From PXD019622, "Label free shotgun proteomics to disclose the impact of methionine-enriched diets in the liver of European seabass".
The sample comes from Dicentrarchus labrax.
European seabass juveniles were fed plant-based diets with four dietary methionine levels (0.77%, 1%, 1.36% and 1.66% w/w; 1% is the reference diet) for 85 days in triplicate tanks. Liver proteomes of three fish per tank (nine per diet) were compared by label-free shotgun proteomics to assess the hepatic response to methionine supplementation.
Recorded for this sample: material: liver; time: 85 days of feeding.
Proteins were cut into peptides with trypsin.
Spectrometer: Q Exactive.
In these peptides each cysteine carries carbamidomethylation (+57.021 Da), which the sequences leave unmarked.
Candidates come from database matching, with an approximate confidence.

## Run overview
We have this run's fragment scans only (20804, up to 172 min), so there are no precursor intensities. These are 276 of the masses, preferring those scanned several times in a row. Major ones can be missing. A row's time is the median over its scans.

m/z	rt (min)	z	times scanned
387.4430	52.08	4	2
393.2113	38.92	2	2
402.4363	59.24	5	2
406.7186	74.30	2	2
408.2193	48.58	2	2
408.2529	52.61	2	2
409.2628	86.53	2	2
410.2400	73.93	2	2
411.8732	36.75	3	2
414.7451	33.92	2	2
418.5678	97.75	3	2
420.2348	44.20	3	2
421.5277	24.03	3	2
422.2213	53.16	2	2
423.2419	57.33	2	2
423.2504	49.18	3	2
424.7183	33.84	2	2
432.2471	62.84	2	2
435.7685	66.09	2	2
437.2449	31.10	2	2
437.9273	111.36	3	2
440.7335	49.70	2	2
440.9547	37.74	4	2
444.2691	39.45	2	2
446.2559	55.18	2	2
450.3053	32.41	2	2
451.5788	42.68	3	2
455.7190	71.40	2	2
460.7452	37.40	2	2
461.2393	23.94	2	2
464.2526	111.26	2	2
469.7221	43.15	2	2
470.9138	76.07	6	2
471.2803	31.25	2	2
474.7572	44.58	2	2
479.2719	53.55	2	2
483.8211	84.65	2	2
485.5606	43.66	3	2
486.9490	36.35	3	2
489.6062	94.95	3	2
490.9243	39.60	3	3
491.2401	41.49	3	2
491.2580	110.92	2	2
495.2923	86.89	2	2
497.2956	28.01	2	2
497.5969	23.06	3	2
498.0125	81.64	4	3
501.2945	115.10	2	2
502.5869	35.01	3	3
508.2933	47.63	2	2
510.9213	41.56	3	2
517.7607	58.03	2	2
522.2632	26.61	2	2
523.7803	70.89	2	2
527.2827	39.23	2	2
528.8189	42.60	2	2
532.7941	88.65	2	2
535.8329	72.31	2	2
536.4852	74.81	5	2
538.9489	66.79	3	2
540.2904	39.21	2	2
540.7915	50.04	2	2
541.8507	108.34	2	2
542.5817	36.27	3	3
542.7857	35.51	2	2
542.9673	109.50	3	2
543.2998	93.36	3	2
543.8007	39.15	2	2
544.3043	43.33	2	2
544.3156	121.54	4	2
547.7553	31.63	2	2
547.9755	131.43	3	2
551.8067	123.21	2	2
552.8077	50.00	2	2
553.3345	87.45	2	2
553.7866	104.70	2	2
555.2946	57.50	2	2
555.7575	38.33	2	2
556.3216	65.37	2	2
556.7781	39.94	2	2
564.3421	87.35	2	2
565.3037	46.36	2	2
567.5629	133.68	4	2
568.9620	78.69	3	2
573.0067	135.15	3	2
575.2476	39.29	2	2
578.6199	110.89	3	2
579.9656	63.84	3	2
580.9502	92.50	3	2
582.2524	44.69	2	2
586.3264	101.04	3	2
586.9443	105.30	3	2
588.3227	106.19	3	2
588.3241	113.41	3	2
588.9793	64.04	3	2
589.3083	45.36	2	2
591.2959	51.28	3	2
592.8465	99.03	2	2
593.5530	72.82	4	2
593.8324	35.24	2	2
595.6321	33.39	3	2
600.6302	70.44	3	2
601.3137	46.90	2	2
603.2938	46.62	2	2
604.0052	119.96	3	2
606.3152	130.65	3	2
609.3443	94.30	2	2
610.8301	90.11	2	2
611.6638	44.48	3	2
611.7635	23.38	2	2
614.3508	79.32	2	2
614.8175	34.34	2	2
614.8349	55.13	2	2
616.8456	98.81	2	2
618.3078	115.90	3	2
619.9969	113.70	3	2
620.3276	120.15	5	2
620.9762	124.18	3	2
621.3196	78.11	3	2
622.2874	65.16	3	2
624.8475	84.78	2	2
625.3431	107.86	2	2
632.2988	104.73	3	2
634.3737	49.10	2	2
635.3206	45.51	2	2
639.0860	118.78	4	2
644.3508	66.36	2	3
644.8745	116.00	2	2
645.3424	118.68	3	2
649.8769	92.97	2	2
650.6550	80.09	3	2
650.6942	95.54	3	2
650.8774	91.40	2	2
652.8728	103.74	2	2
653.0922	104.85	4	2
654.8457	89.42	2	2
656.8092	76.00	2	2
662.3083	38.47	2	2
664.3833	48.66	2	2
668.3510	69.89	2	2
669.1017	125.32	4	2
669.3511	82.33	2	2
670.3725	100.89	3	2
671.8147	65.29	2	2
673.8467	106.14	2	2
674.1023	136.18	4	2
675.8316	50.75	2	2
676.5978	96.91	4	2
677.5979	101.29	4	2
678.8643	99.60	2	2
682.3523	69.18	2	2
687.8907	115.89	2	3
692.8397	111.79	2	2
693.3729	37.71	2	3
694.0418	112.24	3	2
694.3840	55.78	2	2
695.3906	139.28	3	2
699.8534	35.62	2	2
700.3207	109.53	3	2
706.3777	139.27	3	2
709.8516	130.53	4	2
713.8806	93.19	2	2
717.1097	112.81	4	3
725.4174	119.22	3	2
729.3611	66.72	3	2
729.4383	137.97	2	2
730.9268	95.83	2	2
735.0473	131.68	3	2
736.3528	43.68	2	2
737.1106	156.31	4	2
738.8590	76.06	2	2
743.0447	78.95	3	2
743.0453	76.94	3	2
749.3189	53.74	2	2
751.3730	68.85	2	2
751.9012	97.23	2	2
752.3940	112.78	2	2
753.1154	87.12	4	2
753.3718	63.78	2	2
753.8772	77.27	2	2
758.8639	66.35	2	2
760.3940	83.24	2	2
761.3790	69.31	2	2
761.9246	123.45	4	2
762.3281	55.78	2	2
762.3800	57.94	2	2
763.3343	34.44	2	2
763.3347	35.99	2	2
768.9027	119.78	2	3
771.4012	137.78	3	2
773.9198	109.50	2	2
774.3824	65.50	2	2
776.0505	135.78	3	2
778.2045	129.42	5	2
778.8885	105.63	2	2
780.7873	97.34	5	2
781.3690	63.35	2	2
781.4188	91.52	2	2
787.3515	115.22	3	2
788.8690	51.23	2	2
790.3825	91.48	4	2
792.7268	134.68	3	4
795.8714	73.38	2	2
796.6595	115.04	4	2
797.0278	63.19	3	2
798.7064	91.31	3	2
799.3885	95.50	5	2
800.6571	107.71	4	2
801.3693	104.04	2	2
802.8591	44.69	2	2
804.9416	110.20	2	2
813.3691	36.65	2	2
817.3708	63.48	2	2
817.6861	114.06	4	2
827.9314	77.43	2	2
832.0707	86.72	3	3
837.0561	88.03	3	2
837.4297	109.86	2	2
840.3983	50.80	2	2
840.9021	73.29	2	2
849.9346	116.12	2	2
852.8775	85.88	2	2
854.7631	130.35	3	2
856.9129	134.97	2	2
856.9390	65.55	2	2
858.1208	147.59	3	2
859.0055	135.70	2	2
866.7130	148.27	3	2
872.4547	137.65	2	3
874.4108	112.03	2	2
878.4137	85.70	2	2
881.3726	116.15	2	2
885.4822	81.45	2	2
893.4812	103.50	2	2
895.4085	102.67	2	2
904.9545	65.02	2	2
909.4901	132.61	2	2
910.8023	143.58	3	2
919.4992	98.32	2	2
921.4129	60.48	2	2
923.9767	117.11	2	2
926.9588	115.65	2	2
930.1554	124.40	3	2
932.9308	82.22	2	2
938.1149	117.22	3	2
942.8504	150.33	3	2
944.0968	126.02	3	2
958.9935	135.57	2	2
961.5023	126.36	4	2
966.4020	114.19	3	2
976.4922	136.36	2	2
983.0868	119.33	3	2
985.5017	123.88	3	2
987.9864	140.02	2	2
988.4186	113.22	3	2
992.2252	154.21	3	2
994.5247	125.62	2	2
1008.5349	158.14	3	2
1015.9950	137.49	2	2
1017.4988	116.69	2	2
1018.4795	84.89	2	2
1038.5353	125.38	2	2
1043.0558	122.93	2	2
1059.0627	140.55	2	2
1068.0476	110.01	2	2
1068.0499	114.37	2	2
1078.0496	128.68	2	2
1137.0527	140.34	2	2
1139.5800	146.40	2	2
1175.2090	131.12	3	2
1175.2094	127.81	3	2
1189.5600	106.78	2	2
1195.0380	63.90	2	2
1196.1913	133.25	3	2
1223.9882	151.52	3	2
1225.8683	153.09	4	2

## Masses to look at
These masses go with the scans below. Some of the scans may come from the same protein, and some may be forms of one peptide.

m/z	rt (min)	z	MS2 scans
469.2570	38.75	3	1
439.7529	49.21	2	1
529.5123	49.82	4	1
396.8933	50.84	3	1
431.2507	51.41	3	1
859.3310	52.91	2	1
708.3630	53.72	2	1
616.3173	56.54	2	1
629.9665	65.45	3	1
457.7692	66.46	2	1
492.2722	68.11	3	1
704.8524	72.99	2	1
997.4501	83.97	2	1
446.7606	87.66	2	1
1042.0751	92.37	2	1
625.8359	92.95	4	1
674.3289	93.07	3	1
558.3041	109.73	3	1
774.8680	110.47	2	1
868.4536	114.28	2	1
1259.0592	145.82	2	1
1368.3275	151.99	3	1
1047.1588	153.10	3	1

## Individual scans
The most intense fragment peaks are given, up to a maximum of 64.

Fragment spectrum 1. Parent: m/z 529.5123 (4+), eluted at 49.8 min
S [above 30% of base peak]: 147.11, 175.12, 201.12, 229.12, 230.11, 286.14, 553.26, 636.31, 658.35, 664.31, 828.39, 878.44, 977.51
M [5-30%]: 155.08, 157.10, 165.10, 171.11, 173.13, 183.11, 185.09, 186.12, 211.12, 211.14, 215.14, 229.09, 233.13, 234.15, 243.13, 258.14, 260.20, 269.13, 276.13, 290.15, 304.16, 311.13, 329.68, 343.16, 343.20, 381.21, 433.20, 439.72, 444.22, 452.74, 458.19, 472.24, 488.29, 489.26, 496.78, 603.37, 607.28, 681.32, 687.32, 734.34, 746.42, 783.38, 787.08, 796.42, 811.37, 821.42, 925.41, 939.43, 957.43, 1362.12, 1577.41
Top hit: ARESYGFNNVVGYPKEER (0.99)
What each peak is: 175.12 is y1 | 211.12 is b2-NH3 | 304.16 is y2 | 329.68 is y5 2+ | 433.20 is y3 | 439.72 is y7 2+ | 444.22 is b4 | 489.26 is y8 2+ | 607.28 is b5 | 636.31 is a6 | 658.35 is y5 | 664.31 is b6 | 783.38 is a7 | 811.37 is b7 | 821.42 is y6 | 878.44 is y7 | 925.41 is b8 | 977.51 is y8
Another precursor seems to contribute: VEFQGDFSK, charge 2, m/z 528.76; its peaks: 147.11 is y1 | 229.12 is b2 | 234.15 is y2 | 381.21 is y3 | 553.26 is y5 | 681.32 is y6 | 828.39 is y7 | 957.43 is y8

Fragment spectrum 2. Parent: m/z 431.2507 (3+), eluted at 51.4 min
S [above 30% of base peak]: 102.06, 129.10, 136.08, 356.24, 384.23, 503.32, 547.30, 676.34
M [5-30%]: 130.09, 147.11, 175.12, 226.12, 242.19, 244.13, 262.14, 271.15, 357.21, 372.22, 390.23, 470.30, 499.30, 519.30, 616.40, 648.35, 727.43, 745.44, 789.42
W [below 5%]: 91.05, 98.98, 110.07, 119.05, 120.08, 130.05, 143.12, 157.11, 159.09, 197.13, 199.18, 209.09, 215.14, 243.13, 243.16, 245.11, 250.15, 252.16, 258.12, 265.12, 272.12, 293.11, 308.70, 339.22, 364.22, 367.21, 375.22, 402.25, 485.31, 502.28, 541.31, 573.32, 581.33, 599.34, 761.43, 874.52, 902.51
Top hit: RGGLYELLKDK (0.99)
What each peak is: 102.06 is immonium E | 129.10 is y1-H2O | 130.09 is y1-NH3 | 136.08 is immonium Y | 147.11 is y1 | 215.14 is int(EL-CO) | 242.19 is int(LK) | 243.13 is int(EL) | 243.16 is a3 | 244.13 is y2-H2O | 245.11 is y2-NH3 | 252.16 is y4 2+ | 262.14 is y2 | 265.12 is int(YE-CO) | 271.15 is b3 | 293.11 is int(YE) | 308.70 is y5 2+ | 356.24 is a4 | 357.21 is int(LKD) | 364.22 is y6-H2O 2+ | 367.21 is b4-NH3 | 372.22 is y3-H2O | 384.23 is b4 | 390.23 is y3 | 470.30 is int(LLKD) | 485.31 is y4-H2O | 503.32 is y4 | 519.30 is a5 | 547.30 is b5 | 573.32 is b10 2+ | 616.40 is y5 | 648.35 is a6 | 676.34 is b6 | 727.43 is y6-H2O | 745.44 is y6 | 761.43 is a7 | 789.42 is b7 | 874.52 is a8 | 902.51 is b8

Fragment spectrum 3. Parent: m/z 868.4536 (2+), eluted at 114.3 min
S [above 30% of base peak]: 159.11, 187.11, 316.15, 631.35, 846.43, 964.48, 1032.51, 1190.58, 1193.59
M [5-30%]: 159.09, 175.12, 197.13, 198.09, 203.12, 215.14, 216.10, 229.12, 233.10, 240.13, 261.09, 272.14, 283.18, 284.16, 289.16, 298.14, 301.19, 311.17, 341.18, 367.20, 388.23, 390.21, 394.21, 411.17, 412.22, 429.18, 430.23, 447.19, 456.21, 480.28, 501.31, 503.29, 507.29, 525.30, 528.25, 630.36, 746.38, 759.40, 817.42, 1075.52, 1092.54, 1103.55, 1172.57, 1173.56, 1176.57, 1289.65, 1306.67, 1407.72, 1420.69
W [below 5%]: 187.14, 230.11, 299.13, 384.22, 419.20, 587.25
Top hit: AGSLTLTQFADQITNR (0.99)
What each peak is: 175.12 is y1 | 198.09 is b3-H2O | 216.10 is b3 | 272.14 is y2-NH3 | 289.16 is y2 | 311.17 is b4-H2O | 390.21 is y3 | 412.22 is b5-H2O | 430.23 is b5 | 503.29 is y4 | 525.30 is b6-H2O | 631.35 is y5 | 746.38 is y6 | 817.42 is y7 | 964.48 is y8 | 1075.52 is y9-NH3 | 1092.54 is y9 | 1176.57 is y10-NH3 | 1193.59 is y10 | 1289.65 is y11-NH3 | 1306.67 is y11 | 1407.72 is y12

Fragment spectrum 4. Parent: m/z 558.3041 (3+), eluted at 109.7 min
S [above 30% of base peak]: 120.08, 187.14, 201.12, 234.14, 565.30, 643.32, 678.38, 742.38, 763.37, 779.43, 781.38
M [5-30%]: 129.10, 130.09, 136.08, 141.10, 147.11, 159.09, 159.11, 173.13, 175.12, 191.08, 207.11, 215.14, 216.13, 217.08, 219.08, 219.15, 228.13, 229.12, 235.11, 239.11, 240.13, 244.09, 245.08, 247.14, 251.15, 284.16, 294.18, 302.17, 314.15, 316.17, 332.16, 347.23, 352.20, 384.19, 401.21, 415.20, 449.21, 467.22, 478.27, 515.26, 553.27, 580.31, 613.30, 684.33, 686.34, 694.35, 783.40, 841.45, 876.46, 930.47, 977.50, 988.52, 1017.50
Top hit: DITHINSLTLSMLSK (0.99)
What each peak is: 129.10 is y1-H2O | 130.09 is y1-NH3 | 147.11 is y1 | 187.14 is int(IT-CO) | 191.08 is int(SM-CO) | 201.12 is a2 | 215.14 is int(IT) | 216.13 is y2-H2O | 219.08 is int(SM) | 228.13 is int(IN) | 229.12 is b2 | 234.14 is y2 | 239.11 is int(TH) | 251.15 is int(HI) | 302.17 is a3 | 314.15 is int(LSM-H2O) | 332.16 is int(LSM) | 347.23 is y3 | 352.20 is int(ITH) | 449.21 is b4-H2O | 467.22 is b4 | 478.27 is y4 | 565.30 is y5 | 580.31 is b5 | 678.38 is y6 | 694.35 is b6 | 763.37 is b7-H2O | 779.43 is y7 | 781.38 is b7 | 876.46 is b8-H2O | 977.50 is b9-H2O

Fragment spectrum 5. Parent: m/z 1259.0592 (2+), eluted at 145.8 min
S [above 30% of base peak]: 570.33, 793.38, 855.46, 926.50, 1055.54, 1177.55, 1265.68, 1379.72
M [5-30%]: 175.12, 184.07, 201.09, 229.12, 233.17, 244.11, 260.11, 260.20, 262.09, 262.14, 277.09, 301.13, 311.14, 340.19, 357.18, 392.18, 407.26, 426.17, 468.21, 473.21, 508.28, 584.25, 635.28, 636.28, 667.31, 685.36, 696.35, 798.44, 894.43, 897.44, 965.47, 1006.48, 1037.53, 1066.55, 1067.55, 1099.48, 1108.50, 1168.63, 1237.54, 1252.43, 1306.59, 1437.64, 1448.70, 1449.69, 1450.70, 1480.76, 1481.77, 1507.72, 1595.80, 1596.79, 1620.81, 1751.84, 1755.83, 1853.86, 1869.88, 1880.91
Top hit: GWGAEM[Oxidation]NCDTNPLEAGLDYFIK (0.99)
What each peak is: 201.09 is int(AE) | 229.12 is int(LD) | 244.11 is b2 | 260.20 is y2 | 262.09 is int(M[Oxidation]N) | 277.09 is int(EM[Oxidation]) | 301.13 is b3 | 311.14 is int(YF) | 340.19 is int(PLE) | 357.18 is int(AGLD) | 392.18 is int(LDY) | 407.26 is y3 | 426.17 is int(DYF) | 570.33 is y4 | 584.25 is b6-CH4SO | 685.36 is y5 | 798.44 is y6 | 855.46 is y7 | 926.50 is y8 | 1037.53 is y9-H2O | 1055.54 is y9 | 1168.63 is y10 | 1252.43 is b11 | 1265.68 is y11 | 1379.72 is y12 | 1480.76 is y13 | 1481.77 is y13 iso1 | 1595.80 is y14 | 1596.79 is y14 iso1 | 1755.83 is y15 | 1869.88 is y16

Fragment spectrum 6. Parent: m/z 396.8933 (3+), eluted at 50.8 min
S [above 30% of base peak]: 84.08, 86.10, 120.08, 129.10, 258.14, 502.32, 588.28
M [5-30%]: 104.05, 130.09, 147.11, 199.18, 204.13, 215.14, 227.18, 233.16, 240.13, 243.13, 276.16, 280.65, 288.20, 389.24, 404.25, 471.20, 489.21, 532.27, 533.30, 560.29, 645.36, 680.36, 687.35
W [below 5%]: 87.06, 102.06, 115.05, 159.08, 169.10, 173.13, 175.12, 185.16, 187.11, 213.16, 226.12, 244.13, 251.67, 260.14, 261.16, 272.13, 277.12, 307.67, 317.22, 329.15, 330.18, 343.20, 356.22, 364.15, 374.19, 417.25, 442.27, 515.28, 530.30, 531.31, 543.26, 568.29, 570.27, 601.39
Top hit: GGMKDVVLLEK (0.99)
What each peak is: 84.08 is immonium K-NH3 | 86.10 is immonium L/I | 87.06 is a2 | 102.06 is immonium E | 104.05 is immonium M | 115.05 is b2 | 129.10 is y1-H2O | 130.09 is y1-NH3 | 147.11 is y1 | 185.16 is int(VL-CO) | 199.18 is int(LL-CO) | 213.16 is int(VL) | 215.14 is int(LE-CO) | 227.18 is int(LL) | 243.13 is int(LE) | 244.13 is int(KD) | 251.67 is y4 2+ | 258.14 is y2-H2O | 260.14 is int(MK) | 276.16 is y2 | 343.20 is int(KDV) | 356.22 is int(LLE) | 374.19 is b4 | 389.24 is y3 | 442.27 is int(KDVV) | 471.20 is b5-H2O | 489.21 is b5 | 502.32 is y4 | 560.29 is a6 | 570.27 is b6-H2O | 588.28 is b6 | 601.39 is y5 | 687.35 is b7
Another precursor seems to contribute: LFESIGK, charge 2, m/z 397.23; its peaks: 204.13 is y2 | 261.16 is b2 | 317.22 is y3 | 404.25 is y4 | 533.30 is y5 | 680.36 is y6

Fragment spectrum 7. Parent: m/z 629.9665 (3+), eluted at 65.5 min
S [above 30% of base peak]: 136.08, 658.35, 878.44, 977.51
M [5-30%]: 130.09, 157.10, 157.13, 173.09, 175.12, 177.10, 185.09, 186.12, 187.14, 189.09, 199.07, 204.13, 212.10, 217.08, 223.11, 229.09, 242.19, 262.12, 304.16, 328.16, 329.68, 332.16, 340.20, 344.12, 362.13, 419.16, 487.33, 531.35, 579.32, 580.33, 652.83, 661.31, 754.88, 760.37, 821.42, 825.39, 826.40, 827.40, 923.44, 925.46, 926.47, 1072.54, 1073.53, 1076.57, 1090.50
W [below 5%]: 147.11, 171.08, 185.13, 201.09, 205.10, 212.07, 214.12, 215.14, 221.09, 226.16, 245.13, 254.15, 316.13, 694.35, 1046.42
Compared with scan 1, the neutral mass is about 227.14 Da lighter. The peaks in common include scan 1's y1, y2, y5, y5 2+, y6, y7 and y8. Shifted by that mass: that scan's b4 to 217.08 (b2 here).
Top hit: ESYGFNNVVGYPKEER (0.99)
What each peak is: 136.08 is immonium Y | 157.10 is int(VG) | 175.12 is y1 | 177.10 is int(GF-CO) | 186.12 is int(NV-CO) | 189.09 is a2 | 199.07 is b2-H2O | 205.10 is int(GF) | 214.12 is int(NV) | 217.08 is b2 | 221.09 is int(YG) | 226.16 is int(PK) | 229.09 is int(NN) | 262.12 is int(FN) | 304.16 is y2 | 328.16 is int(NNV) | 329.68 is y5 2+ | 362.13 is b3-H2O | 419.16 is b4-H2O | 652.83 is y11 2+ | 658.35 is y5 | 754.88 is y13 2+ | 821.42 is y6 | 878.44 is y7 | 977.51 is y8 | 1076.57 is y9

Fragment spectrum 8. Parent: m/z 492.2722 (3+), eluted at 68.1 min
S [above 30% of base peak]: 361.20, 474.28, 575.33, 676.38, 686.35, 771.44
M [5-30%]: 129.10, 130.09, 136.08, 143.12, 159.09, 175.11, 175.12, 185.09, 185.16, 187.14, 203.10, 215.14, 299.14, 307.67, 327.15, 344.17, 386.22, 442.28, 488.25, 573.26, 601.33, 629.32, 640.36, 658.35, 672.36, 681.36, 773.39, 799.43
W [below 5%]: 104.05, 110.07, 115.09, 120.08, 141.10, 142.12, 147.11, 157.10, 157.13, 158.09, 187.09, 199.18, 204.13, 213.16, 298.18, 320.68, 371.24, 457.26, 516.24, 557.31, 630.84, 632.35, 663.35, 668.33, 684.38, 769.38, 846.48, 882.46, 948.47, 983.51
Top hit: ITREEGITTLWR (0.99)
What each peak is: 158.09 is y1-NH3 | 159.09 is immonium W | 175.11 is int(TT-CO) | 175.12 is y1 | 185.09 is int(TT-H2O) | 187.14 is a2 | 203.10 is int(TT) | 215.14 is b2 | 344.17 is y2-NH3 | 361.20 is y2 | 371.24 is b3 | 457.26 is y3-NH3 | 474.28 is y3 | 516.24 is int(TREE) | 575.33 is y4 | 601.33 is a5 | 629.32 is b5 | 630.84 is y10 2+ | 658.35 is a6 | 668.33 is b6-H2O | 672.36 is y11-H2O 2+ | 676.38 is y5 | 681.36 is y11 2+ | 686.35 is b6 | 771.44 is a7 | 799.43 is b7 | 846.48 is y7 | 882.46 is b8-H2O | 983.51 is b9-H2O

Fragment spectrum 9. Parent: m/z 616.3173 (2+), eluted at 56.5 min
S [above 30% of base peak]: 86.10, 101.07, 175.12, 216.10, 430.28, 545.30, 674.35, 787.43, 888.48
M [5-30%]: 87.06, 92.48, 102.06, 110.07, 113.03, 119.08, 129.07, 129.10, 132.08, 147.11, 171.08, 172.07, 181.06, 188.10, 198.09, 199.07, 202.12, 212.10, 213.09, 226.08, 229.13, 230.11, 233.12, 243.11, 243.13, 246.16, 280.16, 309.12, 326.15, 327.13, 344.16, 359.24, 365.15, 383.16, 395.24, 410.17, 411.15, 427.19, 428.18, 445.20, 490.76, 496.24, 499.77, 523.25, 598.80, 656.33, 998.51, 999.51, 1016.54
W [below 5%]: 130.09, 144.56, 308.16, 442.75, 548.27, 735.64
Top hit: TNQTLEDALAR (0.99)
What each peak is: 86.10 is immonium L/I | 87.06 is immonium N | 101.07 is immonium Q | 102.06 is immonium E | 175.12 is y1 | 188.10 is a2 | 198.09 is b2-H2O | 199.07 is b2-NH3 | 202.12 is int(QT-CO) | 212.10 is int(QT-H2O) | 216.10 is b2 | 229.13 is y2-NH3 | 230.11 is int(QT) | 243.11 is int(NQ) | 243.13 is int(LE) | 246.16 is y2 | 326.15 is b3-H2O | 327.13 is b3-NH3 | 344.16 is b3 | 359.24 is y3 | 427.19 is b4-H2O | 428.18 is b4-NH3 | 430.28 is y4 | 445.20 is b4 | 499.77 is y9-H2O 2+ | 545.30 is y5 | 656.33 is y6-H2O | 674.35 is y6 | 787.43 is y7 | 888.48 is y8 | 999.51 is y9-NH3 | 1016.54 is y9

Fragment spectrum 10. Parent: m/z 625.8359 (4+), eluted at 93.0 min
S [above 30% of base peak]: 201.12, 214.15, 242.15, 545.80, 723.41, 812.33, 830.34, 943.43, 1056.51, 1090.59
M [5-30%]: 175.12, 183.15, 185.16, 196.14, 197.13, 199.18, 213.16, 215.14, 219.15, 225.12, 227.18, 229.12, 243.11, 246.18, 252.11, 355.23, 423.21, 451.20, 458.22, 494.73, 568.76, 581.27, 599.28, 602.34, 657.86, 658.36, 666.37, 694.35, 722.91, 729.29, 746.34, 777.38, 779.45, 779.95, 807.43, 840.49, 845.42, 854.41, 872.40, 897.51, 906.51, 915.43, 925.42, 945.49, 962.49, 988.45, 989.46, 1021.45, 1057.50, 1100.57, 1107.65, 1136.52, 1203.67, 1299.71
Top hit: AQNHYDTLIIQLPAYREEVVK (0.90)
What each peak is: 197.13 is int(TL-H2O) | 199.18 is int(LI-CO) | 214.15 is int(IQ-CO) | 215.14 is int(TL) | 227.18 is int(LI) | 242.15 is int(IQ) | 243.11 is int(QN) | 246.18 is y2 | 252.11 is int(NH) | 355.23 is int(IIQ) | 423.21 is a4 | 451.20 is b4 | 545.80 is y9 2+ | 602.34 is y10 2+ | 657.86 is y11-NH3 2+ | 658.36 is y11-NH3 2+ iso1 | 666.37 is y11 2+ | 722.91 is y12 2+ | 723.41 is y12 2+ iso1 | 729.29 is b6 | 746.34 is int(PAYREE) | 779.45 is y13 2+ | 779.95 is y13 2+ iso1 | 812.33 is b7-H2O | 830.34 is b7 | 915.43 is a8 | 925.42 is b8-H2O | 943.43 is b8 | 1056.51 is b9 | 1090.59 is y9 | 1203.67 is y10
Another precursor seems to contribute: IDTHNIIVNQLVFPDSERPCK, charge 4, m/z 624.57; its peaks: 229.12 is b2 | 581.27 is b5 | 694.35 is b6 | 807.43 is b7 | 906.51 is b8 | 988.45 is y8

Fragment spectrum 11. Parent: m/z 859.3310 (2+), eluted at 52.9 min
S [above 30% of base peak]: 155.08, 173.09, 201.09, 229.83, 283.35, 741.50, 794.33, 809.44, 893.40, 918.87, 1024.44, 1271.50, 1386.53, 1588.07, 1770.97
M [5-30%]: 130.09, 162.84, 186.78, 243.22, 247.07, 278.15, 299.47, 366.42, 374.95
Top hit: EAMDSCMVEESNGMK (0.99)
What each peak is: 130.09 is y1-NH3 | 173.09 is a2 | 201.09 is b2 | 247.07 is int(MD) | 278.15 is y2 | 794.33 is y7 | 893.40 is y8 | 1024.44 is y9 | 1271.50 is y11 | 1386.53 is y12

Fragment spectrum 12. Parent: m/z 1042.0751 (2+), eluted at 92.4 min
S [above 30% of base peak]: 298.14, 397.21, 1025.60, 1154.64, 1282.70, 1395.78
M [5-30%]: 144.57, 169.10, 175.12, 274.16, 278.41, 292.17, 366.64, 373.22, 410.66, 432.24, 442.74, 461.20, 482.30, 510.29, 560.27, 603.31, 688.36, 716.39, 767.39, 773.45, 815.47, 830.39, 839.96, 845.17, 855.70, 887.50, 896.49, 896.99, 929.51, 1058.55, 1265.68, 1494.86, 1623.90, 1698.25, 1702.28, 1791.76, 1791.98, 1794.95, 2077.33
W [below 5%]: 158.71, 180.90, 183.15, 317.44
Top hit: KYPAEVIQEPLVLTEPTR (0.99)
What each peak is: 169.10 is int(PA) | 175.12 is y1 | 274.16 is b2-H2O | 292.17 is b2 | 298.14 is int(PAE) | 373.22 is y3 | 397.21 is int(PAEV) | 461.20 is int(YPAE) | 510.29 is int(PAEVI) | 603.31 is y5 | 688.36 is b6 | 716.39 is y6 | 815.47 is y7 | 887.50 is y16-H2O 2+ | 896.49 is y16 2+ | 896.99 is y16 2+ iso1 | 929.51 is b8 | 1025.60 is y9 | 1058.55 is b9 | 1154.64 is y10 | 1265.68 is y11-NH3 | 1282.70 is y11 | 1395.78 is y12 | 1494.86 is y13 | 1623.90 is y14 | 1791.98 is y16

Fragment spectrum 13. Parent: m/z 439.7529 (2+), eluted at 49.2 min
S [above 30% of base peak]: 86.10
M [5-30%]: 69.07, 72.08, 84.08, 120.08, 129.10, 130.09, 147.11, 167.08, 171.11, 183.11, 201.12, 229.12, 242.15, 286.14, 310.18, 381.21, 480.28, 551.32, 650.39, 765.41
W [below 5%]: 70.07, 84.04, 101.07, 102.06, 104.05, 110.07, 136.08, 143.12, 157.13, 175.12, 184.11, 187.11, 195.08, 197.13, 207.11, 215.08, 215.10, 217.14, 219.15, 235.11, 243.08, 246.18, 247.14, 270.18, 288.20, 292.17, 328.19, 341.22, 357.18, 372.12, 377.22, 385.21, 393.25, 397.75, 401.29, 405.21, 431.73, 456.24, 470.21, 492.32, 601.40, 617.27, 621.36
Top hit: IDVAVAYK (0.99)
What each peak is: 72.08 is immonium V | 84.08 is immonium K-NH3 | 86.10 is immonium L/I | 129.10 is y1-H2O | 130.09 is y1-NH3 | 136.08 is immonium Y | 143.12 is int(VA-CO) | 147.11 is y1 | 171.11 is int(VA) | 187.11 is int(DV-CO) | 201.12 is a2 | 207.11 is int(AY-CO) | 215.10 is int(DV) | 229.12 is b2 | 235.11 is int(AY) | 242.15 is int(AVA) | 270.18 is int(VAV) | 286.14 is int(DVA) | 292.17 is y2-H2O | 310.18 is y2 | 328.19 is b3 | 341.22 is int(VAVA) | 381.21 is y3 | 385.21 is int(DVAV) | 405.21 is int(AVAY) | 480.28 is y4 | 551.32 is y5 | 650.39 is y6 | 765.41 is y7

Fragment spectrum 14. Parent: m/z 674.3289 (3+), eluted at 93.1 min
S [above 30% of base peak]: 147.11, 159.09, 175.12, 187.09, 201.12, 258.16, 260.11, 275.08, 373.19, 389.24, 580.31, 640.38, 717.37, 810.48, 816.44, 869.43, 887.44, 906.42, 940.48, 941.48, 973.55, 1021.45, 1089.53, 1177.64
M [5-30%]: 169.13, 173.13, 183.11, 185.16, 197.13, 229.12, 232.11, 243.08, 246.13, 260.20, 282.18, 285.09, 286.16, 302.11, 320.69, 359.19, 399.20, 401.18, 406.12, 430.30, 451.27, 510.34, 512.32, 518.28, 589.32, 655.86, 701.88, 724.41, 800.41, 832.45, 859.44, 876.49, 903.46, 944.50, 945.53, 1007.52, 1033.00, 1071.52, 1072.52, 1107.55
Top hit: IRELQCSLDGMEAELEK (0.99)
What each peak is: 147.11 is y1 | 286.16 is y5-H2O 2+ | 320.69 is b5 2+ | 389.24 is y3 | 512.32 is b4 | 518.28 is y4 | 589.32 is y5 | 640.38 is b5 | 800.41 is b6 | 859.44 is a7 | 869.43 is b7-H2O | 887.44 is b7 | 906.42 is y8 | 1021.45 is y9

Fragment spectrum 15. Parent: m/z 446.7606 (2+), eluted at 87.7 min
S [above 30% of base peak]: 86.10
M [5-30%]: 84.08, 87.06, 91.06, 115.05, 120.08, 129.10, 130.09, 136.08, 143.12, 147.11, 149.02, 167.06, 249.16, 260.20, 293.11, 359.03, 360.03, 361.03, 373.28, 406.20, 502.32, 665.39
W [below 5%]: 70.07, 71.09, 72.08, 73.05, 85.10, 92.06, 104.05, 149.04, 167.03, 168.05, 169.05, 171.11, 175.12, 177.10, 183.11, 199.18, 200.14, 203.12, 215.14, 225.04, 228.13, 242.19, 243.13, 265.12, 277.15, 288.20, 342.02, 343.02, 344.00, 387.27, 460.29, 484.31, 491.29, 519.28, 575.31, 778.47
Top hit: GGLYELLK (0.99)
What each peak is: 84.08 is immonium K-NH3 | 86.10 is immonium L/I | 87.06 is a2 | 115.05 is b2 | 129.10 is y1-H2O | 130.09 is y1-NH3 | 136.08 is immonium Y | 143.12 is int(GL-CO) | 147.11 is y1 | 171.11 is int(GL) | 200.14 is a3 | 215.14 is int(EL-CO) | 228.13 is b3 | 242.19 is y2-H2O | 243.13 is int(EL) | 249.16 is int(LY-CO) | 260.20 is y2 | 265.12 is int(YE-CO) | 277.15 is int(LY) | 293.11 is int(YE) | 373.28 is y3 | 406.20 is int(LYE) | 484.31 is y4-H2O | 502.32 is y4 | 519.28 is int(LYEL) | 665.39 is y5 | 778.47 is y6

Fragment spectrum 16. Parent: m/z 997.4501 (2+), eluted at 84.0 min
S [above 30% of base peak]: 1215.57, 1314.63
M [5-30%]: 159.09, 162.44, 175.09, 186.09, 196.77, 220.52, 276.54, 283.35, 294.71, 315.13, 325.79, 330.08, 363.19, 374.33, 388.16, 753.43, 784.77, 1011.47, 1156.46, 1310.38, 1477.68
Top hit: MAGQEYVGFSNATFQSEK (0.90)
What each peak is: 175.09 is a2 | 186.09 is int(GQ) | 315.13 is int(GQE) | 363.19 is y3 | 388.16 is b4 | 1011.47 is y9 | 1215.57 is y11 | 1314.63 is y12 | 1477.68 is y13

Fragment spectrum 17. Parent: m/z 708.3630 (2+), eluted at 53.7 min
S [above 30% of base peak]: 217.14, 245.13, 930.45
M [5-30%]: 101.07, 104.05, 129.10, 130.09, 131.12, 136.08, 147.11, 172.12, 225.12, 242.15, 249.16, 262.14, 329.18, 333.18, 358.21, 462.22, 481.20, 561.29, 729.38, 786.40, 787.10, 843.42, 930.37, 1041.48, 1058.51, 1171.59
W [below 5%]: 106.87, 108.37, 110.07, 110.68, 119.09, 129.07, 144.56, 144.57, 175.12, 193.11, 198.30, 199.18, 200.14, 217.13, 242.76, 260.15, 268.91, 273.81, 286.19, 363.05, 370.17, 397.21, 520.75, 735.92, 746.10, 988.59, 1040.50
Top hit: MILQSGGPAVEADK (0.99)
What each peak is: 101.07 is immonium Q | 104.05 is immonium M | 129.10 is y1-H2O | 130.09 is y1-NH3 | 147.11 is y1 | 217.14 is a2 | 242.15 is int(LQ) | 245.13 is b2 | 262.14 is y2 | 329.18 is int(LQS) | 333.18 is y3 | 358.21 is b3 | 397.21 is int(PAVE) | 462.22 is y4 | 520.75 is y11-H2O 2+ | 561.29 is y5 | 729.38 is y7 | 786.40 is y8 | 843.42 is y9 | 930.45 is y10 | 1040.50 is y11-H2O | 1041.48 is y11-NH3 | 1058.51 is y11 | 1171.59 is y12

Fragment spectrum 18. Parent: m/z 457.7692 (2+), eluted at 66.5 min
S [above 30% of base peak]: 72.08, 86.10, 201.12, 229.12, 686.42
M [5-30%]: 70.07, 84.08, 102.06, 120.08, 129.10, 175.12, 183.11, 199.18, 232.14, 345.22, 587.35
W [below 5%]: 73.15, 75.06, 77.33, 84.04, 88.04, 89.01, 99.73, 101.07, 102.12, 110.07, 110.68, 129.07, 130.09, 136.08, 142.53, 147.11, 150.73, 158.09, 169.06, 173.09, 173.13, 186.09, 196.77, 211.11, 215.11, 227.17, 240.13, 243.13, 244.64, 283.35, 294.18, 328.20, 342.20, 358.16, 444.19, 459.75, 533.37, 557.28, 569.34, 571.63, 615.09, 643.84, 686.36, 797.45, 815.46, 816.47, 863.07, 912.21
Top hit: VEVELLGR (0.99)
What each peak is: 72.08 is immonium V | 84.04 is immonium E-H2O | 86.10 is immonium L/I | 102.06 is immonium E | 158.09 is y1-NH3 | 175.12 is y1 | 199.18 is int(LL-CO) | 201.12 is a2 | 211.11 is b2-H2O | 215.11 is y2-NH3 | 227.17 is int(LL) | 229.12 is b2 | 232.14 is y2 | 243.13 is int(EL) | 294.18 is y5 2+ | 328.20 is y3-NH3 | 342.20 is int(VEL) | 345.22 is y3 | 358.16 is int(EVE) | 569.34 is y5-H2O | 587.35 is y5 | 686.42 is y6 | 797.45 is y7-H2O | 815.46 is y7 | 816.47 is y7 iso1

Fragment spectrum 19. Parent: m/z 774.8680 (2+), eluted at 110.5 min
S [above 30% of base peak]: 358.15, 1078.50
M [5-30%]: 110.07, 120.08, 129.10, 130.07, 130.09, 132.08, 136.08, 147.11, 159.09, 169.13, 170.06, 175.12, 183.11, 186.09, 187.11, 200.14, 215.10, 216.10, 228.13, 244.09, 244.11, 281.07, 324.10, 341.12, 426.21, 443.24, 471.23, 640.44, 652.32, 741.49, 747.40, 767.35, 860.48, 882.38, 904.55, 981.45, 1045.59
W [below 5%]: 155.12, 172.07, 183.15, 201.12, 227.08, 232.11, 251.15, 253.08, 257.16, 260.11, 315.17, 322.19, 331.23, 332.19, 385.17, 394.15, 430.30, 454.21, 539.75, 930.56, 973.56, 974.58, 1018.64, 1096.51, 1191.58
Top hit: WGNLPVDDAMQFR (0.99)
What each peak is: 120.08 is immonium F | 159.09 is immonium W | 172.07 is int(GN) | 175.12 is y1 | 187.11 is int(VD-CO) | 215.10 is int(VD) | 232.11 is int(MQ-CO) | 244.11 is b2 | 260.11 is int(MQ) | 322.19 is y2 | 341.12 is b3-NH3 | 358.15 is b3 | 443.24 is a4 | 454.21 is b4-NH3 | 471.23 is b4 | 539.75 is y9 2+ | 652.32 is y5 | 767.35 is y6 | 882.38 is y7 | 981.45 is y8 | 1078.50 is y9 | 1191.58 is y10
Another precursor seems to contribute: NLTNSLYTPIVALK, charge 2, m/z 773.95; its peaks: 147.11 is y1 | 228.13 is b2 | 331.23 is y3 | 430.30 is y4 | 640.44 is y6 | 741.49 is y7 | 904.55 is y8

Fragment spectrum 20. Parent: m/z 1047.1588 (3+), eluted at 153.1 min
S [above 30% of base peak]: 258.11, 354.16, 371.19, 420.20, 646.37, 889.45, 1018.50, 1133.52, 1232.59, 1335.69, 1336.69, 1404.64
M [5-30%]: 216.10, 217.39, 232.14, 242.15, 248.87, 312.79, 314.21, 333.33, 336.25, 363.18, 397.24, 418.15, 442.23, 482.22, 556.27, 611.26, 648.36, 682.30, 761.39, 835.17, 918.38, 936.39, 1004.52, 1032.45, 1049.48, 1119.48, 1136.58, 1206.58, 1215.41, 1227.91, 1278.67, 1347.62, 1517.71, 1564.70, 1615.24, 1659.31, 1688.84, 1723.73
Top hit: NTDSLFEELSSAGTGLIGDVDEGADLLGMGR (0.99)
What each peak is: 216.10 is b2 | 232.14 is y2 | 258.11 is int(EGA) | 363.18 is y3 | 418.15 is b4 | 420.20 is y4 | 646.37 is y6 | 761.39 is y7 | 889.45 is y9 | 918.38 is b8-H2O | 936.39 is b8 | 1018.50 is y10 | 1032.45 is b9-NH3 | 1049.48 is b9 | 1119.48 is b10-NH3 | 1133.52 is y11 | 1232.59 is y12 | 1347.62 is y13 | 1404.64 is y14 | 1517.71 is y15

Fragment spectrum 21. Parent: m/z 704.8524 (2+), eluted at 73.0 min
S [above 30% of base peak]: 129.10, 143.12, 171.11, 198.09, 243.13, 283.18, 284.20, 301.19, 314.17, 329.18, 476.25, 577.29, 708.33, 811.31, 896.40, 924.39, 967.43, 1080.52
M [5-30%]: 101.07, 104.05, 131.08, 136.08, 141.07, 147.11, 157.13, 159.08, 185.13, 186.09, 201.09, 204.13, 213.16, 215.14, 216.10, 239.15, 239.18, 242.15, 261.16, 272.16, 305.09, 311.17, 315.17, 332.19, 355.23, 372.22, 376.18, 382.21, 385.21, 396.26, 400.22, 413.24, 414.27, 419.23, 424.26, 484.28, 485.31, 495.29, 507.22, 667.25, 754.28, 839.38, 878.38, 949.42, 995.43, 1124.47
Top hit: GTGIIAGMMTGSQGK (0.99)
What each peak is: 101.07 is immonium Q | 104.05 is immonium M | 129.10 is y1-H2O | 131.08 is a2 | 141.07 is b2-H2O | 143.12 is int(GI-CO) | 147.11 is y1 | 157.13 is int(IA-CO) | 159.08 is b2 | 171.11 is int(GI) | 185.13 is int(IA) | 186.09 is int(QG) | 198.09 is b3-H2O | 204.13 is y2 | 216.10 is b3 | 242.15 is int(IAG) | 272.16 is int(TGI) | 284.20 is int(GII) | 301.19 is a4 | 311.17 is b4-H2O | 315.17 is y3-NH3 | 329.18 is b4 | 332.19 is y3 | 355.23 is int(GIIA) | 419.23 is y4 | 424.26 is b5-H2O | 476.25 is y5 | 495.29 is b6-H2O | 577.29 is y6 | 708.33 is y7 | 839.38 is y8 | 878.38 is y9-H2O | 896.40 is y9 | 949.42 is y10-H2O | 967.43 is y10 | 1080.52 is y11

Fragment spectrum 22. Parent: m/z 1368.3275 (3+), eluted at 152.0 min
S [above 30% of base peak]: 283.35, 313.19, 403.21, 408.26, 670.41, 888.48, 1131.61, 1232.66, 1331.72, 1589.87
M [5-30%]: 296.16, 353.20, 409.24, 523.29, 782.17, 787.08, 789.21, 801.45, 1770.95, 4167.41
Top hit: QALLDSGYFGDDILCHFCASMISGLVTTAASMPVDIVK (0.60)
What each peak is: 296.16 is b3-NH3 | 313.19 is b3 | 408.26 is b4-H2O | 409.24 is b4-NH3 | 523.29 is b5-H2O | 670.41 is y6 | 801.45 is y7 | 888.48 is y8 | 1131.61 is y11 | 1232.66 is y12 | 1331.72 is y13

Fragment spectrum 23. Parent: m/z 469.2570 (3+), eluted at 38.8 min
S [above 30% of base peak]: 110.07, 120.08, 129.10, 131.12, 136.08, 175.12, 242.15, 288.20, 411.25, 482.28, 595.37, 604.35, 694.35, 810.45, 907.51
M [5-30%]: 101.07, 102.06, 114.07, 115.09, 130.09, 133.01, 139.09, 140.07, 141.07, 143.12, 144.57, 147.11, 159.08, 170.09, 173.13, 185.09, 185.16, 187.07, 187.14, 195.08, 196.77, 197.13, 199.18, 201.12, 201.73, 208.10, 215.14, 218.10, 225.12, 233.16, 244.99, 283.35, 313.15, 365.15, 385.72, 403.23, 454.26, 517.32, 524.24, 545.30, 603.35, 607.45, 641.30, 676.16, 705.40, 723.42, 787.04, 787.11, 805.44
Top hit: LTEKETTSLDLR (0.99)
What each peak is: 102.06 is immonium E | 175.12 is y1 | 187.14 is a2 | 197.13 is b2-H2O | 215.14 is b2 | 288.20 is y2 | 403.23 is y3 | 603.35 is y5 | 805.44 is y7

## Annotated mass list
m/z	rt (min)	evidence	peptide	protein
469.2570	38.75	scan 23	LTEKETTSLDLR	Desmoplakin a (A0A8C4HWH1)
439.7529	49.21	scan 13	IDVAVAYK	Desmoplakin a (A0A8C4HWH1)
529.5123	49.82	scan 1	ARESYGFNNVVGYPKEER	dmgdh
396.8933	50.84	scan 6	GGMKDVVLLEK	dmgdh
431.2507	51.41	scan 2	RGGLYELLKDK	dmgdh
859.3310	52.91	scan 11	EAMDSCMVEESNGMK	Desmoplakin a (A0A8C4HWH1)
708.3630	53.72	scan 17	MILQSGGPAVEADK	Desmoplakin a (A0A8C4HWH1)
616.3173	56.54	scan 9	TNQTLEDALAR	Desmoplakin a (A0A8C4HWH1)
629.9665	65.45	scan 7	ESYGFNNVVGYPKEER	dmgdh
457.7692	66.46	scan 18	VEVELLGR	dmgdh
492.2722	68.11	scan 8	ITREEGITTLWR	slc25a11
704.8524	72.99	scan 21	GTGIIAGMMTGSQGK	Desmoplakin a (A0A8C4HWH1)
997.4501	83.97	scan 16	MAGQEYVGFSNATFQSEK	gls2b
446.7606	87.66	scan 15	GGLYELLK	dmgdh
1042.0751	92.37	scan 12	KYPAEVIQEPLVLTEPTR	dmgdh
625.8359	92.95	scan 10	AQNHYDTLIIQLPAYREEVVK	Desmoplakin a (A0A8C4HWH1)
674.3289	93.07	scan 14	IRELQCSLDGMEAELEK	Desmoplakin a (A0A8C4HWH1)
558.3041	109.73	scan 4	DITHINSLTLSMLSK	Desmoplakin a (A0A8C4HWH1)
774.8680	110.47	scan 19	WGNLPVDDAMQFR	gls2b
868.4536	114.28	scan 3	AGSLTLTQFADQITNR	Desmoplakin a (A0A8C4HWH1)
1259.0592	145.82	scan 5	GWGAEM[Oxidation]NCDTNPLEAGLDYFIK	dmgdh
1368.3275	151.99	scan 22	QALLDSGYFGDDILCHFCASMISGLVTTAASMPVDIVK (uncertain)	slc25a11, if the peptide is right
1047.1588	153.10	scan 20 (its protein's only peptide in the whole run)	NTDSLFEELSSAGTGLIGDVDEGADLLGMGR	spag9a (rests on one peptide)

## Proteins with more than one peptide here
- Scans 1, 2, 5, 6, 7, 12, 15 and 18: 8 peptides of Dimethylglycine dehydrogenase, mitochondrial (dmgdh, A0A8C4DC00). These scans cover residues 76-86, 450-467, 476-486, 731-752 and 834-859 of its 870 residues.
- Scans 3, 4, 9, 10, 11, 13, 14, 17, 21 and 23: 10 peptides of Desmoplakin a (LOC127373778, A0A8C4HWH1). These scans cover residues 105-118, 558-572, 617-637, 800-811, 1063-1073, 1412-1428, 1863-1877, 2232-2239, 2397-2412 and 2635-2649 of its 2716 residues.
- Scans 16 and 19: 2 peptides of glutaminase (gls2b, A0A8C4H7N9). These scans cover residues 296-313 and 550-562 of its 600 residues.